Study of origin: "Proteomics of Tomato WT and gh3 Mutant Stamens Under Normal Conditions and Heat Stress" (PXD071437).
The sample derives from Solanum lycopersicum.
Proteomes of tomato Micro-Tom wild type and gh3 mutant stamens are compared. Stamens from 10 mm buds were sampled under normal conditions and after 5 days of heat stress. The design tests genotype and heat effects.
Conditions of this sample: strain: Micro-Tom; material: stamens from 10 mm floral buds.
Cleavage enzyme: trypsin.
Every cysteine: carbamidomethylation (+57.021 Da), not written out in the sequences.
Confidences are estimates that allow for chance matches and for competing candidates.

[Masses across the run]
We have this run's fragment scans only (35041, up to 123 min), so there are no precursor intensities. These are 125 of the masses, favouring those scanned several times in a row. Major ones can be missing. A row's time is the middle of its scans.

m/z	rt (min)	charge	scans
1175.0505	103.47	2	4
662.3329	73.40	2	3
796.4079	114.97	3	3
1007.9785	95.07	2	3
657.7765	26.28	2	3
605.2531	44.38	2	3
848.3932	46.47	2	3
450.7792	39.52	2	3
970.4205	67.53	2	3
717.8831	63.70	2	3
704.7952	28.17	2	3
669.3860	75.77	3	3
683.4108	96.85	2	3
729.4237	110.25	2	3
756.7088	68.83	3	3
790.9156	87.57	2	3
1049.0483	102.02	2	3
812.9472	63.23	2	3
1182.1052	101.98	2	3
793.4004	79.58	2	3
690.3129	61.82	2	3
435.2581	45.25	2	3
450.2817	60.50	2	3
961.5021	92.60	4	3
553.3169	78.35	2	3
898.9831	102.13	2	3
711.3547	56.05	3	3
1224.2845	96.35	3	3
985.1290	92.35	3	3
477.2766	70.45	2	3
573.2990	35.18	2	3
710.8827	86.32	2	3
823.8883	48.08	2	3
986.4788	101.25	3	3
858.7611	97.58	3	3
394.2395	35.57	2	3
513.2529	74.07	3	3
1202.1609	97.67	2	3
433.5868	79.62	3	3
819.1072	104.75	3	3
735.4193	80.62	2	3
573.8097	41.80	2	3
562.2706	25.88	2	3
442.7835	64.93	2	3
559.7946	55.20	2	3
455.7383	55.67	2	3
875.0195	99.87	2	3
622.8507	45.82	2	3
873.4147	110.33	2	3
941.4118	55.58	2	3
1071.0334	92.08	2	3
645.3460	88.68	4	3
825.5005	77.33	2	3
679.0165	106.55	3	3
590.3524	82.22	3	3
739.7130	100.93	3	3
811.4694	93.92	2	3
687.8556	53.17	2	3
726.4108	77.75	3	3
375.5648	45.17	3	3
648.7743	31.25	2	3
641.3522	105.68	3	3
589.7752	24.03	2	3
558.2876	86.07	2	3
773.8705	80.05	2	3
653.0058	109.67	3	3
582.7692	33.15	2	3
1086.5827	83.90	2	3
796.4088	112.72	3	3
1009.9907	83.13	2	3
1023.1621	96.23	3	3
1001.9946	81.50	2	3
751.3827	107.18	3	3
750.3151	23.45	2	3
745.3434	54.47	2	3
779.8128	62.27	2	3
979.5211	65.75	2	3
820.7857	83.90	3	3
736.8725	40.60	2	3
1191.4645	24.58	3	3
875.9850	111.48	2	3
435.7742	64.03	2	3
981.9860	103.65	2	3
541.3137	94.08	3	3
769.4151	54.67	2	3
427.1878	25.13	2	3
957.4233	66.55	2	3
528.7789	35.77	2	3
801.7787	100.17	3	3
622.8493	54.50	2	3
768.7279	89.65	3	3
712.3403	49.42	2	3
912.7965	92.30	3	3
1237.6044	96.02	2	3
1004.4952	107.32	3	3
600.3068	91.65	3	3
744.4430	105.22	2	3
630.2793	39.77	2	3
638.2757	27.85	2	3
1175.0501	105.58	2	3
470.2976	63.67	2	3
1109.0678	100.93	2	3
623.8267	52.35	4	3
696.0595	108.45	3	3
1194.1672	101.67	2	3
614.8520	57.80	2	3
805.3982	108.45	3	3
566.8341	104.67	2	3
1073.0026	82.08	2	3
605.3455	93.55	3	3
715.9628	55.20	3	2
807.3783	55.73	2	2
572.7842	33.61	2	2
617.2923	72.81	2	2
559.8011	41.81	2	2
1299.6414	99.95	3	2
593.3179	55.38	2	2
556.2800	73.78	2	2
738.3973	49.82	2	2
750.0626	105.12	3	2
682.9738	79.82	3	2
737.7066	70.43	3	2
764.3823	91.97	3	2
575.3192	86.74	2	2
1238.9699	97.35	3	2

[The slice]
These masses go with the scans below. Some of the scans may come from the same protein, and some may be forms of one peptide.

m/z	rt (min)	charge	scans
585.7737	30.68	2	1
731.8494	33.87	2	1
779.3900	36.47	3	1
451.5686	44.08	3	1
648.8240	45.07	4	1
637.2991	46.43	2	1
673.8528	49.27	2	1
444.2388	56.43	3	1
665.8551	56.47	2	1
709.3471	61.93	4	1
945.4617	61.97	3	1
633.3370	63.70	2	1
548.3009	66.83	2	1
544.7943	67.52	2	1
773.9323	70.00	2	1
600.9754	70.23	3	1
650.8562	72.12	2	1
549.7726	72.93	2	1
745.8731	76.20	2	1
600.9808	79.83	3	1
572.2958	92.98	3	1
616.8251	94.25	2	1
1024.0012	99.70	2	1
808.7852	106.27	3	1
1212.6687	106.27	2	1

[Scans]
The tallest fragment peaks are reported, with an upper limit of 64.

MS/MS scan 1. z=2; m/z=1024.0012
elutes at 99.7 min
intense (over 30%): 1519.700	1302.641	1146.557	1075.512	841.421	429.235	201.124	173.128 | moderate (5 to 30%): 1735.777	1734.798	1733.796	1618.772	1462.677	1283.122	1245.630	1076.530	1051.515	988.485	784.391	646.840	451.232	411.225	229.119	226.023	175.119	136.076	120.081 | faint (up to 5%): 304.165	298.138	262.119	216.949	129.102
Fragment matches:
immonium F	120.081
immonium Y	136.076
a2+	173.128
y1+	175.119
b2+	201.124
int(LD)	229.119
int(FGG)	262.119
y2+	304.165
b4-H2O+	411.225
b4+	429.235
y3+	451.232
y6+	784.391
y7+	841.421
y8+	988.485
y9+	1075.512
y10+	1146.557
y11+	1245.630
y12+	1302.641
y13+	1462.677
y14+	1519.700
y15+	1618.772
y16+	1733.796
y16+ iso1	1734.798
Leading candidate: TVLDVGCGVASFGGYLFER (0.99)
From: Methyltransferase PMT27 (A0A3Q7F9C1)

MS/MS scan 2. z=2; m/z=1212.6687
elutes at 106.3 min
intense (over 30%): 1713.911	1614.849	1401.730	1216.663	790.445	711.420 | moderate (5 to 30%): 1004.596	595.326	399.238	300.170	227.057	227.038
Fragment matches:
b2+	300.170
b3+	399.238
b5-NH3+	595.326
b6+	711.420
y6+	790.445
y10+	1216.663
y12+	1401.730
y14+	1614.849
y15+	1713.911
Leading candidate: LWVVNVVNVNAPDTLPIIYER (0.90)
From: Methyltransferase PMT27 (A0A3Q7F9C1)

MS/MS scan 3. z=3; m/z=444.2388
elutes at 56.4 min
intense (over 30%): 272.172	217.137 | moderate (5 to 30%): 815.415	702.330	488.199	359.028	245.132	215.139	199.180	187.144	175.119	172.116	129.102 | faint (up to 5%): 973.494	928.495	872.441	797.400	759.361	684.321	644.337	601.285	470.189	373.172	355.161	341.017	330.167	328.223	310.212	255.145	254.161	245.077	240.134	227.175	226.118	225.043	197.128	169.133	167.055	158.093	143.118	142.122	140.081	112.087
Fragment matches:
immonium R-NH3	112.087
y1-NH3+	158.093
y1+	175.119
int(LT-CO)	187.144
int(LT-H2O)	197.128
int(LL-CO)	199.180
int(LT)	215.139
a2+	217.137
int(LL)	227.175
int(DE)	245.077
b2+	245.132
y2-H2O+	254.161
y2-NH3+	255.145
y2+	272.172
int(LLT-H2O)	310.212
int(LLT)	328.223
int(TLD)	330.167
int(DEK-H2O)	355.161
int(DEK)	373.172
int(DEKD)	488.199
y5+	644.337
y6+	759.361
y7+	872.441
y8+	973.494
Leading candidate: MLLTLDEKDPR (0.99)
From: Uncharacterized protein (LOC101257063, K4ATQ2)

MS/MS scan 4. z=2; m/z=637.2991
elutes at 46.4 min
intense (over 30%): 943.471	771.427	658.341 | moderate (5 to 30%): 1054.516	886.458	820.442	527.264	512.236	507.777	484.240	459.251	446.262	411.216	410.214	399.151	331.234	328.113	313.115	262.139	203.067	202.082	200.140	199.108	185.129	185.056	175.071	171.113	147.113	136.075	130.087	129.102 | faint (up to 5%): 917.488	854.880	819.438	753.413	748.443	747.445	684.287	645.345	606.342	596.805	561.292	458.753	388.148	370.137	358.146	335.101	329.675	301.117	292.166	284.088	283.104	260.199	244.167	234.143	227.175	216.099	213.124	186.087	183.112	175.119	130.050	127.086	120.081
Fragment matches:
y1-H2O+	129.102
y1-NH3+	130.087
y1+	147.113
a2+	175.071
b2-H2O+	185.056
int(AL)	185.129
int(QG)	186.087
b2+	203.067
int(SQ)	216.099
y2+	260.199
int(QGD)	301.117
b3-H2O+	313.115
int(PDD)	328.113
y6++	329.675
y3+	331.234
b4-H2O+	370.137
b4+	388.148
int(PDDA)	399.151
y4+	446.262
int(PDDAL)	512.236
y10-H2O++	527.264
y5+	561.292
y6+	658.341
y7-H2O+	753.413
y7+	771.427
y8+	886.458
y9+	943.471
y10-NH3+	1054.516
Leading candidate: DSQGDLPDDALK (0.99)
From: Methyltransferase PMT27 (A0A3Q7F9C1)

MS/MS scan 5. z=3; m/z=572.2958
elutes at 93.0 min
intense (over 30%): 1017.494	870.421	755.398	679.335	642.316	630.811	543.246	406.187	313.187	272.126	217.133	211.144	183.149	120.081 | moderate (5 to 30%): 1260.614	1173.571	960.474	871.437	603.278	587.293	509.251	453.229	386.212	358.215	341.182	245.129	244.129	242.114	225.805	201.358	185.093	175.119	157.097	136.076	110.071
Fragment matches:
immonium H	110.071
immonium F	120.081
int(GV)	157.097
y1+	175.119
a2+	183.149
int(PS)	185.093
b2+	211.144
int(PF-CO)	217.133
int(PSG)	242.114
int(SGV)	244.129
int(PF)	245.129
y4++	272.126
int(PSGV)	341.182
b3+	358.215
y3+	406.187
y12+++	453.229
y8++	509.251
y4+	543.246
y10++	587.293
int(PSGVFD)	603.278
y11++	630.811
y5+	642.316
y12++	679.335
y6+	755.398
y7+	870.421
b9+	960.474
y8+	1017.494
y10+	1173.571
y11+	1260.614
Leading candidate: LPFPSGVFDLVHCAR (0.99)
From: Methyltransferase PMT27 (A0A3Q7F9C1)

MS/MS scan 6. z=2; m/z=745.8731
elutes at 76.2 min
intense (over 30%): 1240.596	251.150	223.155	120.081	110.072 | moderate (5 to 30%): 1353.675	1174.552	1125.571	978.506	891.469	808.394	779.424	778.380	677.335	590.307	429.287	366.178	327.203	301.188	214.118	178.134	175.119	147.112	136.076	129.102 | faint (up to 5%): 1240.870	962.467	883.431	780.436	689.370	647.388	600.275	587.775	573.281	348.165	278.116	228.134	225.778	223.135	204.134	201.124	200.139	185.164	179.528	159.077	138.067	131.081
Fragment matches:
immonium H	110.072
immonium F	120.081
y1+	175.119
int(SL)	201.124
a2+	223.155
b2+	251.150
b3-H2O+	348.165
b3+	366.178
b10++	573.281
y6+	590.307
b5+	600.275
y7+	677.335
y8+	778.380
b8-H2O+	883.431
y9+	891.469
y10+	978.506
y11+	1125.571
y12+	1240.596
y13+	1353.675
Leading candidate: HIDFSLTSPFGGGR (0.99)
From: Uncharacterized protein (LOC101257063, K4ATQ2)

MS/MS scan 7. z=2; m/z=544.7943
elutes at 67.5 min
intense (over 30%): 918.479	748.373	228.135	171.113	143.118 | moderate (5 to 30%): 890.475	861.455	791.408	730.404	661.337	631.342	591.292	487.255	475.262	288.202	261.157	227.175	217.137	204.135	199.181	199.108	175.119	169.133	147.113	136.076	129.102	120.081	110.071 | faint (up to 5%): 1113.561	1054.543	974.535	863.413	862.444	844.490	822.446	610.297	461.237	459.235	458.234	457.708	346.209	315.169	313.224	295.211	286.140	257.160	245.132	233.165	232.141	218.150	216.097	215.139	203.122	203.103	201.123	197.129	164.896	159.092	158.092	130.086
Fragment matches:
a2+	143.118
y1-NH3+	158.092
immonium W	159.092
b2+	171.113
y1+	175.119
int(IS)	201.123
b3+	228.135
y2-NH3+	257.160
y4-NH3+	458.234
y4+	475.262
y5+	661.337
y6+	748.373
y7+	861.455
y8+	918.479
Leading candidate: GLGISWSNVR (0.99)
From: Methyltransferase PMT27 (A0A3Q7F9C1)

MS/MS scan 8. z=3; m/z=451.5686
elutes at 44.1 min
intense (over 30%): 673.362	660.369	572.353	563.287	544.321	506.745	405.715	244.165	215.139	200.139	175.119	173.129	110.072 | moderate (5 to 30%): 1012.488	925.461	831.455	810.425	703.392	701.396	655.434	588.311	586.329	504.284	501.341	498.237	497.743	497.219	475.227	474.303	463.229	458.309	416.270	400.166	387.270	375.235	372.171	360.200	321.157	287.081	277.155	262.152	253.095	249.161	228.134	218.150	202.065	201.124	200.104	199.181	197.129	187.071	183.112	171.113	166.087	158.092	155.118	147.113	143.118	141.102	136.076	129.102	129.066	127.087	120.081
Fragment matches:
immonium H	110.072
y1-NH3+	158.092
y1+	175.119
a2+	200.139
b2+	228.134
y6++	405.715
y7++	463.229
y8-H2O++	497.743
y8-NH3++	498.237
y8++	506.745
y4+	544.321
y9++	563.287
y5+	673.362
y6+	810.425
y8+	1012.488
Leading candidate: NLLSDHEQQIR (0.99)
From: Methyltransferase PMT27 (A0A3Q7F9C1)

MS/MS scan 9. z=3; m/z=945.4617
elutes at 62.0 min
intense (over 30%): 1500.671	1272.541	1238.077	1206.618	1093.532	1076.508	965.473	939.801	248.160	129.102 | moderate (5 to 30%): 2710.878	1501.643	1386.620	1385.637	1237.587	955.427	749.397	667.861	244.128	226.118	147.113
Fragment matches:
y1-H2O+	129.102
y1+	147.113
int(PQ)	226.118
int(DK)	244.128
y2+	248.160
y12++	667.861
y7+	749.397
precursor-NH3+++	939.801
b9+	955.427
y9+	965.473
y10-NH3+	1076.508
y10+	1093.532
y11+	1206.618
b23++	1237.587
b12+	1272.541
b13+	1385.637
b14+	1500.671
Leading candidate: TGDANRPQDTSEIDKLQTDVSSDITK (0.90)
From: Methyltransferase PMT27 (A0A3Q7F9C1)

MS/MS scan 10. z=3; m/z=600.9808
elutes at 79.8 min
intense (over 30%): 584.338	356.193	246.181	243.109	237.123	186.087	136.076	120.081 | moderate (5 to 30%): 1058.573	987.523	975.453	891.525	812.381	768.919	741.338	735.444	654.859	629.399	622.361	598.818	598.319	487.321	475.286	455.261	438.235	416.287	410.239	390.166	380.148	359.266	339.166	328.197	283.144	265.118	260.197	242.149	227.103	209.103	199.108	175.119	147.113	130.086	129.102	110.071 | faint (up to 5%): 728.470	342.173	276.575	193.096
Fragment matches:
immonium H	110.071
immonium F	120.081
y1-H2O+	129.102
y1-NH3+	130.086
immonium Y	136.076
y1+	147.113
a2+	237.123
y2+	260.197
b2+	265.118
b3+	380.148
y4+	475.286
y10++	598.319
y10++ iso1	598.818
y5+	622.361
y11++	654.859
y6+	735.444
y13++	768.919
y8+	987.523
y9+	1058.573
Leading candidate: TYDLLHADHLFSQLK (0.99)
From: Methyltransferase PMT27 (A0A3Q7F9C1)

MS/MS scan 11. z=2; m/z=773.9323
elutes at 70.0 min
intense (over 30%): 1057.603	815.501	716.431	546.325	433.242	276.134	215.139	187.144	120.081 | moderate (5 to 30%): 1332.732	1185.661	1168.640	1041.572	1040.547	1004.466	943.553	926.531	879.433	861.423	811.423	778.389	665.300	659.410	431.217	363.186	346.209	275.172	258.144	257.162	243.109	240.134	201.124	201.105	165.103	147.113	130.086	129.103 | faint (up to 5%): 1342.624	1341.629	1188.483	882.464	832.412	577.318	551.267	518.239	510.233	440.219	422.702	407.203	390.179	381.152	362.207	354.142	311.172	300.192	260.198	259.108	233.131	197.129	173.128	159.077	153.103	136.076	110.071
Fragment matches:
immonium F	120.081
y1-H2O+	129.103
y1-NH3+	130.086
y1+	147.113
int(SA)	159.077
int(LS-CO)	173.128
a2+	187.144
b2-H2O+	197.129
int(LS)	201.124
b2+	215.139
int(QN)	243.109
y2-H2O+	257.162
y2-NH3+	258.144
y2+	275.172
int(FQ)	276.134
y3+	346.209
b3+	362.207
int(FQN)	390.179
y4+	433.242
int(FQNQ)	518.239
y5+	546.325
y6+	659.410
y7+	716.431
y8+	815.501
y9-NH3+	926.531
y9+	943.553
y10+	1057.603
y11-NH3+	1168.640
y11+	1185.661
y12+	1332.732
Leading candidate: TIFQNQVGILSAQK (0.99)
From: Methyltransferase PMT27 (A0A3Q7F9C1)

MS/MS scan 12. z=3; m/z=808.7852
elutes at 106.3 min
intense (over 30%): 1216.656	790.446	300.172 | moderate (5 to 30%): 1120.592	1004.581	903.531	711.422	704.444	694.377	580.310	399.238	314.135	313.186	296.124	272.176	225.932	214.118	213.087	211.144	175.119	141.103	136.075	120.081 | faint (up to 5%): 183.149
Same neutral mass as scan 2, in a different charge state and at about the same time. Recurring here: scan 2's b2+, b3+, b6+, y6+ and y10+.
Fragment matches:
immonium Y	136.075
y1+	175.119
int(LP-CO)	183.149
int(LP)	211.144
int(PD)	213.087
int(VN)	214.118
a2+	272.176
int(PDT-H2O)	296.124
b2+	300.172
int(VVN)	313.186
int(PDT)	314.135
b3+	399.238
y4+	580.310
b6+	711.422
y6+	790.446
y7+	903.531
y8+	1004.581
y10+	1216.656
Leading candidate: LWVVNVVNVNAPDTLPIIYER (0.90)
From: Methyltransferase PMT27 (A0A3Q7F9C1)

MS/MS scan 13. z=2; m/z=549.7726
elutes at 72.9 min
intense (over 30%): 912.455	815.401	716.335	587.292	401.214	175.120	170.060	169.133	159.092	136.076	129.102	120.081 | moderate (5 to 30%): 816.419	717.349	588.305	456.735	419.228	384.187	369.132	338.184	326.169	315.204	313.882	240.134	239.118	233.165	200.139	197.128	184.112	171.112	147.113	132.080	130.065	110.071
Fragment matches:
immonium W	159.092
int(PV-CO)	169.133
y1+	175.120
int(PV)	197.128
int(PVE)	326.169
y3-NH3+	384.187
y3+	401.214
y7++	456.735
y4+	587.292
y5+	716.335
y6+	815.401
y7+	912.455
Leading candidate: WPVEWPER (0.99)
From: Methyltransferase PMT27 (A0A3Q7F9C1)

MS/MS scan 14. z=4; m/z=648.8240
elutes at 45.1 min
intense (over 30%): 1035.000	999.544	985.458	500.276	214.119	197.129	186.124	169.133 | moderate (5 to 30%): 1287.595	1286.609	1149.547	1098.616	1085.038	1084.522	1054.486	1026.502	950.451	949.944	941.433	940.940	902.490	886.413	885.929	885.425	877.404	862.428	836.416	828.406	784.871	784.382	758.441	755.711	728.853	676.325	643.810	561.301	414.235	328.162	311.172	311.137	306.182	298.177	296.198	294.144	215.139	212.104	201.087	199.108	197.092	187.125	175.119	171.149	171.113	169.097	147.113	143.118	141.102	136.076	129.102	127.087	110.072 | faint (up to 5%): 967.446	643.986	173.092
Fragment matches:
immonium H	110.072
y1-H2O+	129.102
int(VA-CO)	143.118
y1+	147.113
int(PV-CO)	169.133
int(VA)	171.113
int(AE-CO)	173.092
a2+	186.124
b2-NH3+	197.092
int(PV)	197.129
int(AE)	201.087
int(NP)	212.104
b2+	214.119
int(PVV)	296.198
b3-NH3+	311.137
int(VNP)	311.172
b3+	328.162
y4+	561.301
y11++	643.810
y5+	676.325
y13++	728.853
y21+++	755.711
y14-NH3++	784.382
y15++	828.406
y7+	862.428
y16++	885.425
y16++ iso1	885.929
y17-H2O++	940.940
y17-NH3++	941.433
y17++	949.944
b19-NH3++	950.451
y18++	985.458
y19-NH3++	1026.502
y19++	1035.000
y20++	1084.522
y10+	1149.547
y11+	1286.609
Leading candidate: NVNPVVAENAQGLHGTESVDEREK (0.99)
From: Methyltransferase PMT27 (A0A3Q7F9C1)

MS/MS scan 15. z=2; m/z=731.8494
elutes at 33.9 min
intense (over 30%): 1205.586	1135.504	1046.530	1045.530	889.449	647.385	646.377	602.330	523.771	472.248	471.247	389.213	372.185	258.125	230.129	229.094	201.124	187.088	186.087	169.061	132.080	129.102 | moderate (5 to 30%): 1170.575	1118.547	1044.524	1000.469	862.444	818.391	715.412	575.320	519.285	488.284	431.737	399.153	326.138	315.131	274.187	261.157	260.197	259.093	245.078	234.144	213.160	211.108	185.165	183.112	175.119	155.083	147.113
Fragment matches:
y1-H2O+	129.102
y1+	147.113
a2+	230.129
b2+	258.125
int(QAD)	315.131
y3-NH3+	372.185
y3+	389.213
y4-NH3+	471.247
y4+	488.284
y5+	575.320
y7+	818.391
y8+	889.449
y9-NH3+	1000.469
y10+	1118.547
y11+	1205.586
Leading candidate: AWSTQADQSVNQK (0.98)
From: Methyltransferase PMT27 (A0A3Q7F9C1)

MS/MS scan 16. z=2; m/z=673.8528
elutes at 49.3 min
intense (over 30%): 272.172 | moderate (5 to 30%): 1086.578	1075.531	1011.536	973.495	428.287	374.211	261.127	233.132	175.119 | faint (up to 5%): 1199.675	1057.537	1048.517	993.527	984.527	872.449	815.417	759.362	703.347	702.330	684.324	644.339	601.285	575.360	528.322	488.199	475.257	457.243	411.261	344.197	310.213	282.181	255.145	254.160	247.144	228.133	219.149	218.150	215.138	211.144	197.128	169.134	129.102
Compared with scan 3, the neutral mass is about 16.00 Da heavier. Shared peaks include scan 3's y1+, y2+, y5+, y6+, y7+ and y8+. Shifted by that mass: scan 3's b2+ to 261.127.
Fragment matches:
y1+	175.119
b2-CH4SO+	197.128
int(LT)	215.138
a2+	233.132
y2-H2O+	254.160
y2-NH3+	255.145
b2+	261.127
y2+	272.172
b3-CH4SO+	310.213
b3+	374.211
b4-CH4SO+	411.261
b4-H2O+	457.243
b4+	475.257
int(DEKD)	488.199
y5+	644.339
y6+	759.362
y7+	872.449
y8+	973.495
b9-CH4SO+	1011.536
b9+	1075.531
y9+	1086.578
Leading candidate: M(+15.99)LLTLDEKDPR (0.99)
From: Uncharacterized protein (LOC101257063, K4ATQ2)

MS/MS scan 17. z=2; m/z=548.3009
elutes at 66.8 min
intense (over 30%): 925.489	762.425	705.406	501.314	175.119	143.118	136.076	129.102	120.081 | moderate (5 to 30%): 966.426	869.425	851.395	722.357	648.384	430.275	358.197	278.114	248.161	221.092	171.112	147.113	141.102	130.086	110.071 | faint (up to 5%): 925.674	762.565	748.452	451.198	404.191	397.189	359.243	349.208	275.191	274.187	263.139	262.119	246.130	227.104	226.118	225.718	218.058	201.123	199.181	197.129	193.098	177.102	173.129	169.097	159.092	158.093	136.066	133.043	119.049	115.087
Fragment matches:
immonium F	120.081
immonium Y	136.076
a2+	143.118
y1-NH3+	158.093
b2+	171.112
y1+	175.119
int(YG-CO)	193.098
int(YG)	221.092
int(GGF)	262.119
int(VY)	263.139
int(YGG)	278.114
y3+	359.243
y4+	430.275
y5+	501.314
y6+	648.384
y7+	705.406
y8+	762.425
y9+	925.489
Leading candidate: AVYGGFAAALR (0.99)
From: Methyltransferase PMT27 (A0A3Q7F9C1)

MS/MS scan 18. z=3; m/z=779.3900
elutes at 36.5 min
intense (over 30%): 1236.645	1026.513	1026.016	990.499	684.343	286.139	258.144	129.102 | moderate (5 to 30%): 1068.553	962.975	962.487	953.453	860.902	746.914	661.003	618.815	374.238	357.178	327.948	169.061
Fragment matches:
y1-H2O+	129.102
b2-H2O+	169.061
a3+	258.144
b3+	286.139
b4+	357.178
y3+	374.238
y12++	618.815
y20+++	684.343
y14++	746.914
y18-NH3++	953.453
y19++	990.499
y20++	1026.016
y20++ iso1	1026.513
y10+	1068.553
y12+	1236.645
Leading candidate: (+42.01)-SGVAGGEEDKKPAGDQSGHINLK (0.90)
From: Small ubiquitin-related modifier (LOC101253058, A0A3Q7J2V7)

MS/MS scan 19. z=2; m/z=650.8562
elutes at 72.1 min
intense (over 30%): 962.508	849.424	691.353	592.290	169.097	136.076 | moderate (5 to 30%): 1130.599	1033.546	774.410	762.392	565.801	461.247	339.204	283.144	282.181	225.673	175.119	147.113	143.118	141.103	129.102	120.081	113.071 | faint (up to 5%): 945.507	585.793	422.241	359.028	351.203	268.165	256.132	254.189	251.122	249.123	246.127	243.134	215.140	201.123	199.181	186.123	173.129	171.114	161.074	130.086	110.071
Fragment matches:
int(PA-CO)	141.103
a2+	143.118
int(PA)	169.097
b2+	171.114
int(IS-CO)	173.129
y1+	175.119
int(IS)	201.123
b3+	268.165
int(IPA)	282.181
b4+	339.204
y4+	461.247
y11++	565.801
y5+	592.290
y6+	691.353
y7+	762.392
y8+	849.424
y9+	962.508
y10+	1033.546
y11+	1130.599
Leading candidate: GIPAISAVMGTQR (0.99)
From: Methyltransferase PMT27 (A0A3Q7F9C1)

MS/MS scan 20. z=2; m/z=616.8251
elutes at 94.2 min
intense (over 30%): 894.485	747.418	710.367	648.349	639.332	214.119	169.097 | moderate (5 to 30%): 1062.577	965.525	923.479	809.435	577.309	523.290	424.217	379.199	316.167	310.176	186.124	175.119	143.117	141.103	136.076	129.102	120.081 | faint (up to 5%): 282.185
Fragment matches:
immonium F	120.081
y1+	175.119
int(VN-CO)	186.124
int(VN)	214.119
a3+	282.185
b3+	310.176
b4+	424.217
b5+	523.290
y5+	639.332
y6+	710.367
y7+	809.435
y8+	923.479
Leading candidate: (-17.03)-QVVNVASFMVR (0.99)
From: Uncharacterized protein (LOC101257063, K4ATQ2)

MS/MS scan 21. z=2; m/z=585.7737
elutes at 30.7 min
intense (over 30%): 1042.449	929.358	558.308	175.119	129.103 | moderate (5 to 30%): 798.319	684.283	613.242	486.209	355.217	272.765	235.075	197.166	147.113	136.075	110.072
Fragment matches:
immonium Y	136.075
y1+	175.119
b3-H2O+	355.217
b5+	558.308
y4+	613.242
y5+	684.283
y6+	798.319
y7+	929.358
y8+	1042.449
Leading candidate: KLMNAYCDR (0.99)
From: Small ubiquitin-related modifier (LOC101253058, A0A3Q7J2V7)

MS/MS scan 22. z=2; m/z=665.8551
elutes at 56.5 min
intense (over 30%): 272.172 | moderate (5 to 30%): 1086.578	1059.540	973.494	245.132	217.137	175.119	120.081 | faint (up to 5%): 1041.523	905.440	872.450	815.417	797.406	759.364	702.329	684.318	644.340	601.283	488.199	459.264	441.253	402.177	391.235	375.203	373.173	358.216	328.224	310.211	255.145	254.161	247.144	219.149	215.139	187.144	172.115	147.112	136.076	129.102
The same neutral mass as scan 3, at another charge and at about the same time. Recurring here: scan 3's b2+, y1+, y2+, y5+, y6+, y7+ and y8+.
Fragment matches:
y1+	175.119
int(LT-CO)	187.144
int(LT)	215.139
a2+	217.137
b2+	245.132
y2-H2O+	254.161
y2-NH3+	255.145
y2+	272.172
int(LLT-H2O)	310.211
int(LLT)	328.224
b3+	358.216
int(DEK)	373.173
b4-H2O+	441.253
b4+	459.264
int(DEKD)	488.199
y5+	644.340
y6+	759.364
y7+	872.450
y8+	973.494
b9-H2O+	1041.523
b9+	1059.540
y9+	1086.578
Leading candidate: MLLTLDEKDPR (0.99)
From: Uncharacterized protein (LOC101257063, K4ATQ2)

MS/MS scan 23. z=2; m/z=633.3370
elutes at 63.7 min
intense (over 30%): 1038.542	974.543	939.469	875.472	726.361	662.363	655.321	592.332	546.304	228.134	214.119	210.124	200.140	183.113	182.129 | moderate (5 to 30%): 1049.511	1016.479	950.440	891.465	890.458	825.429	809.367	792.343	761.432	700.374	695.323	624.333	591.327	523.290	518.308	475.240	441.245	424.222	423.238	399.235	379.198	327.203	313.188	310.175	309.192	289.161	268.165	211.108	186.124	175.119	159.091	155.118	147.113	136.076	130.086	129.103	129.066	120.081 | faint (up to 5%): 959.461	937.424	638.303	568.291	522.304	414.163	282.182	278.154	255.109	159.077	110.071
Fragment matches:
immonium F	120.081
int(AS)	159.077
y1+	175.119
int(VN-CO)	186.124
a2+	200.140
b2-H2O+	210.124
b2-NH3+	211.108
int(VN)	214.119
b2+	228.134
b3-H2O+	309.192
b3-NH3+	310.175
int(VVN)	313.188
b3+	327.203
b4-H2O+	423.238
b4-NH3+	424.222
b4+	441.245
b5-H2O+	522.304
b5-NH3+	523.290
y4+	568.291
y5-CH4SO+	591.327
precursor-H2O++	624.333
y5-NH3+	638.303
y5+	655.321
y6-CH4SO+	662.363
y6+	726.361
y7-CH4SO+	761.432
y7+	825.429
y8-CH4SO+	875.472
y8+	939.469
y9-CH4SO+	974.543
y9+	1038.542
Leading candidate: QVVNVASFM(+15.99)VR (0.99)
From: Uncharacterized protein (LOC101257063, K4ATQ2)

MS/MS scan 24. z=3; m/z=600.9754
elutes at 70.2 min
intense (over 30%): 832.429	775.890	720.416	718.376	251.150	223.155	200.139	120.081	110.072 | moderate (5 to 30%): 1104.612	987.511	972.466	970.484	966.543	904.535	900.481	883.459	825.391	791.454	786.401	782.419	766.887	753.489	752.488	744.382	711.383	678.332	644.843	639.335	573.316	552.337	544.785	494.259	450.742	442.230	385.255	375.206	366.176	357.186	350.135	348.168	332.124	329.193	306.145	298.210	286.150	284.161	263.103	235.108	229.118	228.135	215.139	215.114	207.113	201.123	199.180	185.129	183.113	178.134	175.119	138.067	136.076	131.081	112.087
Relative to scan 6, the neutral mass is about 310.17 Da heavier. Shared peaks include scan 6's b2+, b3+ and y1+. Moved by the same mass: that scan's y6+ to 900.481 (y9+ here), y7+ to 987.511 (y10+ here).
Fragment matches:
immonium H	110.072
immonium R-NH3	112.087
immonium F	120.081
y1+	175.119
int(SL-H2O)	183.113
int(SL)	201.123
int(FS-CO)	207.113
y2-NH3+	215.114
int(LT)	215.139
a2+	223.155
int(ID)	229.118
int(FS)	235.108
b2+	251.150
int(DF)	263.103
y3+	329.193
int(DFS-H2O)	332.124
b3-H2O+	348.168
int(DFS)	350.135
b6++	357.186
b3+	366.176
y9-NH3++	442.230
y9++	450.742
y10++	494.259
y11++	544.785
y7-NH3+	639.335
y13++	644.843
y14++	718.376
y15-H2O++	766.887
y15++	775.890
y8-NH3+	786.401
y16++	832.429
y9-NH3+	883.459
y9+	900.481
y10-NH3+	970.484
y10+	987.511
Leading candidate: HIDFSLTSPFGGGRPGR (0.99)
From: Uncharacterized protein (LOC101257063, K4ATQ2)
Looks chimeric with: SAQDIALAELAPTHPIR, 3+, precursor 601.66. Ions: y3+ 385.255, y6+ 720.416, y7+ 791.454, y8+ 904.535, y10+ 1104.612

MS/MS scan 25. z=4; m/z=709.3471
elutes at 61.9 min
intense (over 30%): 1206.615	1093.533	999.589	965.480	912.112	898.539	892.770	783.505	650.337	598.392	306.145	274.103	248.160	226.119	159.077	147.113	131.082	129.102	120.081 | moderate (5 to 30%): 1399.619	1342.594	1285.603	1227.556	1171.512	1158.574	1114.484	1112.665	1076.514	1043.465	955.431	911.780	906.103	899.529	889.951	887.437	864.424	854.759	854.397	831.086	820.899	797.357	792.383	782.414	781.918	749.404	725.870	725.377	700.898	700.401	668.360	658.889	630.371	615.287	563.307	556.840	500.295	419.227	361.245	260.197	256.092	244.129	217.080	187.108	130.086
The same neutral mass as scan 9, in a different charge state and at about the same time. Shared peaks include that scan's b9+, y1+, y2+, y7+, y9+, y10+ and y11+.
Fragment matches:
y1-H2O+	129.102
y1-NH3+	130.086
a2+	131.082
y1+	147.113
b2+	159.077
int(VS)	187.108
int(DT)	217.080
int(PQ)	226.119
int(DK)	244.129
y2+	248.160
b3-H2O+	256.092
b3+	274.103
y3+	361.245
y5+	563.307
b6+	615.287
y6+	650.337
y13++	725.377
y7+	749.404
y14++	781.918
y14++ iso1	782.414
y8+	864.424
y16++	889.951
y24+++	892.770
y25+++	911.780
y25+++ iso1	912.112
b9+	955.431
y9+	965.480
y10-NH3+	1076.514
y10+	1093.533
y11+	1206.615
b24-NH3++	1285.603
Leading candidate: TGDANRPQDTSEIDKLQTDVSSDITK (0.99)
From: Methyltransferase PMT27 (A0A3Q7F9C1)
Looks chimeric with: TGFLTDGKPIQLK, 2+, precursor 709.41. Ions: y2+ 260.197, b3+ 306.145, b4+ 419.227, y5+ 598.392, y7+ 783.505, y8+ 898.539, y9+ 999.589, y10+ 1112.665

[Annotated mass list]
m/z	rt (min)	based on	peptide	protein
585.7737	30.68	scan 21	KLMNAYCDR	Small ubiquitin-related modifier (A0A3Q7J2V7)
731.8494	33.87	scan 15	AWSTQADQSVNQK	Methyltransferase PMT27 (A0A3Q7F9C1)
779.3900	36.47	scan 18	(+42.01)-SGVAGGEEDKKPAGDQSGHINLK	Small ubiquitin-related modifier (A0A3Q7J2V7)
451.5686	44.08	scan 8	NLLSDHEQQIR	Methyltransferase PMT27 (A0A3Q7F9C1)
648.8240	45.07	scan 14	NVNPVVAENAQGLHGTESVDEREK	Methyltransferase PMT27 (A0A3Q7F9C1)
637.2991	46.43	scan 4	DSQGDLPDDALK	Methyltransferase PMT27 (A0A3Q7F9C1)
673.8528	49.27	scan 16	M(+15.99)LLTLDEKDPR	Uncharacterized protein (K4ATQ2)
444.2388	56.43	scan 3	MLLTLDEKDPR	Uncharacterized protein (K4ATQ2)
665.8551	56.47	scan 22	MLLTLDEKDPR	Uncharacterized protein (K4ATQ2)
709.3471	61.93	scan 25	TGDANRPQDTSEIDKLQTDVSSDITK	Methyltransferase PMT27 (A0A3Q7F9C1)
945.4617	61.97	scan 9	TGDANRPQDTSEIDKLQTDVSSDITK	Methyltransferase PMT27 (A0A3Q7F9C1)
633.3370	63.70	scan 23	QVVNVASFM(+15.99)VR	Uncharacterized protein (K4ATQ2)
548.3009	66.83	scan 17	AVYGGFAAALR	Methyltransferase PMT27 (A0A3Q7F9C1)
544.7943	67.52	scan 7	GLGISWSNVR	Methyltransferase PMT27 (A0A3Q7F9C1)
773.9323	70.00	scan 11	TIFQNQVGILSAQK	Methyltransferase PMT27 (A0A3Q7F9C1)
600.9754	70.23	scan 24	HIDFSLTSPFGGGRPGR	Uncharacterized protein (K4ATQ2)
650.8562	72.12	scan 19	GIPAISAVMGTQR	Methyltransferase PMT27 (A0A3Q7F9C1)
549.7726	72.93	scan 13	WPVEWPER	Methyltransferase PMT27 (A0A3Q7F9C1)
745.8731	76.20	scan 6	HIDFSLTSPFGGGR	Uncharacterized protein (K4ATQ2)
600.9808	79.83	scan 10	TYDLLHADHLFSQLK	Methyltransferase PMT27 (A0A3Q7F9C1)
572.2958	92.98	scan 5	LPFPSGVFDLVHCAR	Methyltransferase PMT27 (A0A3Q7F9C1)
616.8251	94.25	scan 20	(-17.03)-QVVNVASFMVR	Uncharacterized protein (K4ATQ2)
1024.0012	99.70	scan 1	TVLDVGCGVASFGGYLFER	Methyltransferase PMT27 (A0A3Q7F9C1)
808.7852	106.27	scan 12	LWVVNVVNVNAPDTLPIIYER	Methyltransferase PMT27 (A0A3Q7F9C1)
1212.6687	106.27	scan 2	LWVVNVVNVNAPDTLPIIYER	Methyltransferase PMT27 (A0A3Q7F9C1)

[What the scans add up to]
- Scans 1, 2, 4, 5, 7, 8, 9, 10, 11, 12, 13, 14, 15, 17, 19 and 25: 14 peptides of Methyltransferase PMT27 (A0A3Q7F9C1). These scans cover residues 19-56, 85-108, 167-177, 260-272, 418-436, 460-487, 613-620, 662-671, 678-688, 692-712, 731-745 and 793-806 of its 818 residues.
- Scans 3, 6, 16, 20, 22, 23 and 24: 4 peptides of Uncharacterized protein (LOC101257063, K4ATQ2). These scans cover residues 60-70, 141-151 and 157-173 of its 197 residues.
- Scans 18 and 21: 2 peptides of Small ubiquitin-related modifier (LOC101253058, A0A3Q7J2V7). These scans cover residues 2-24 and 45-53 of its 99 residues.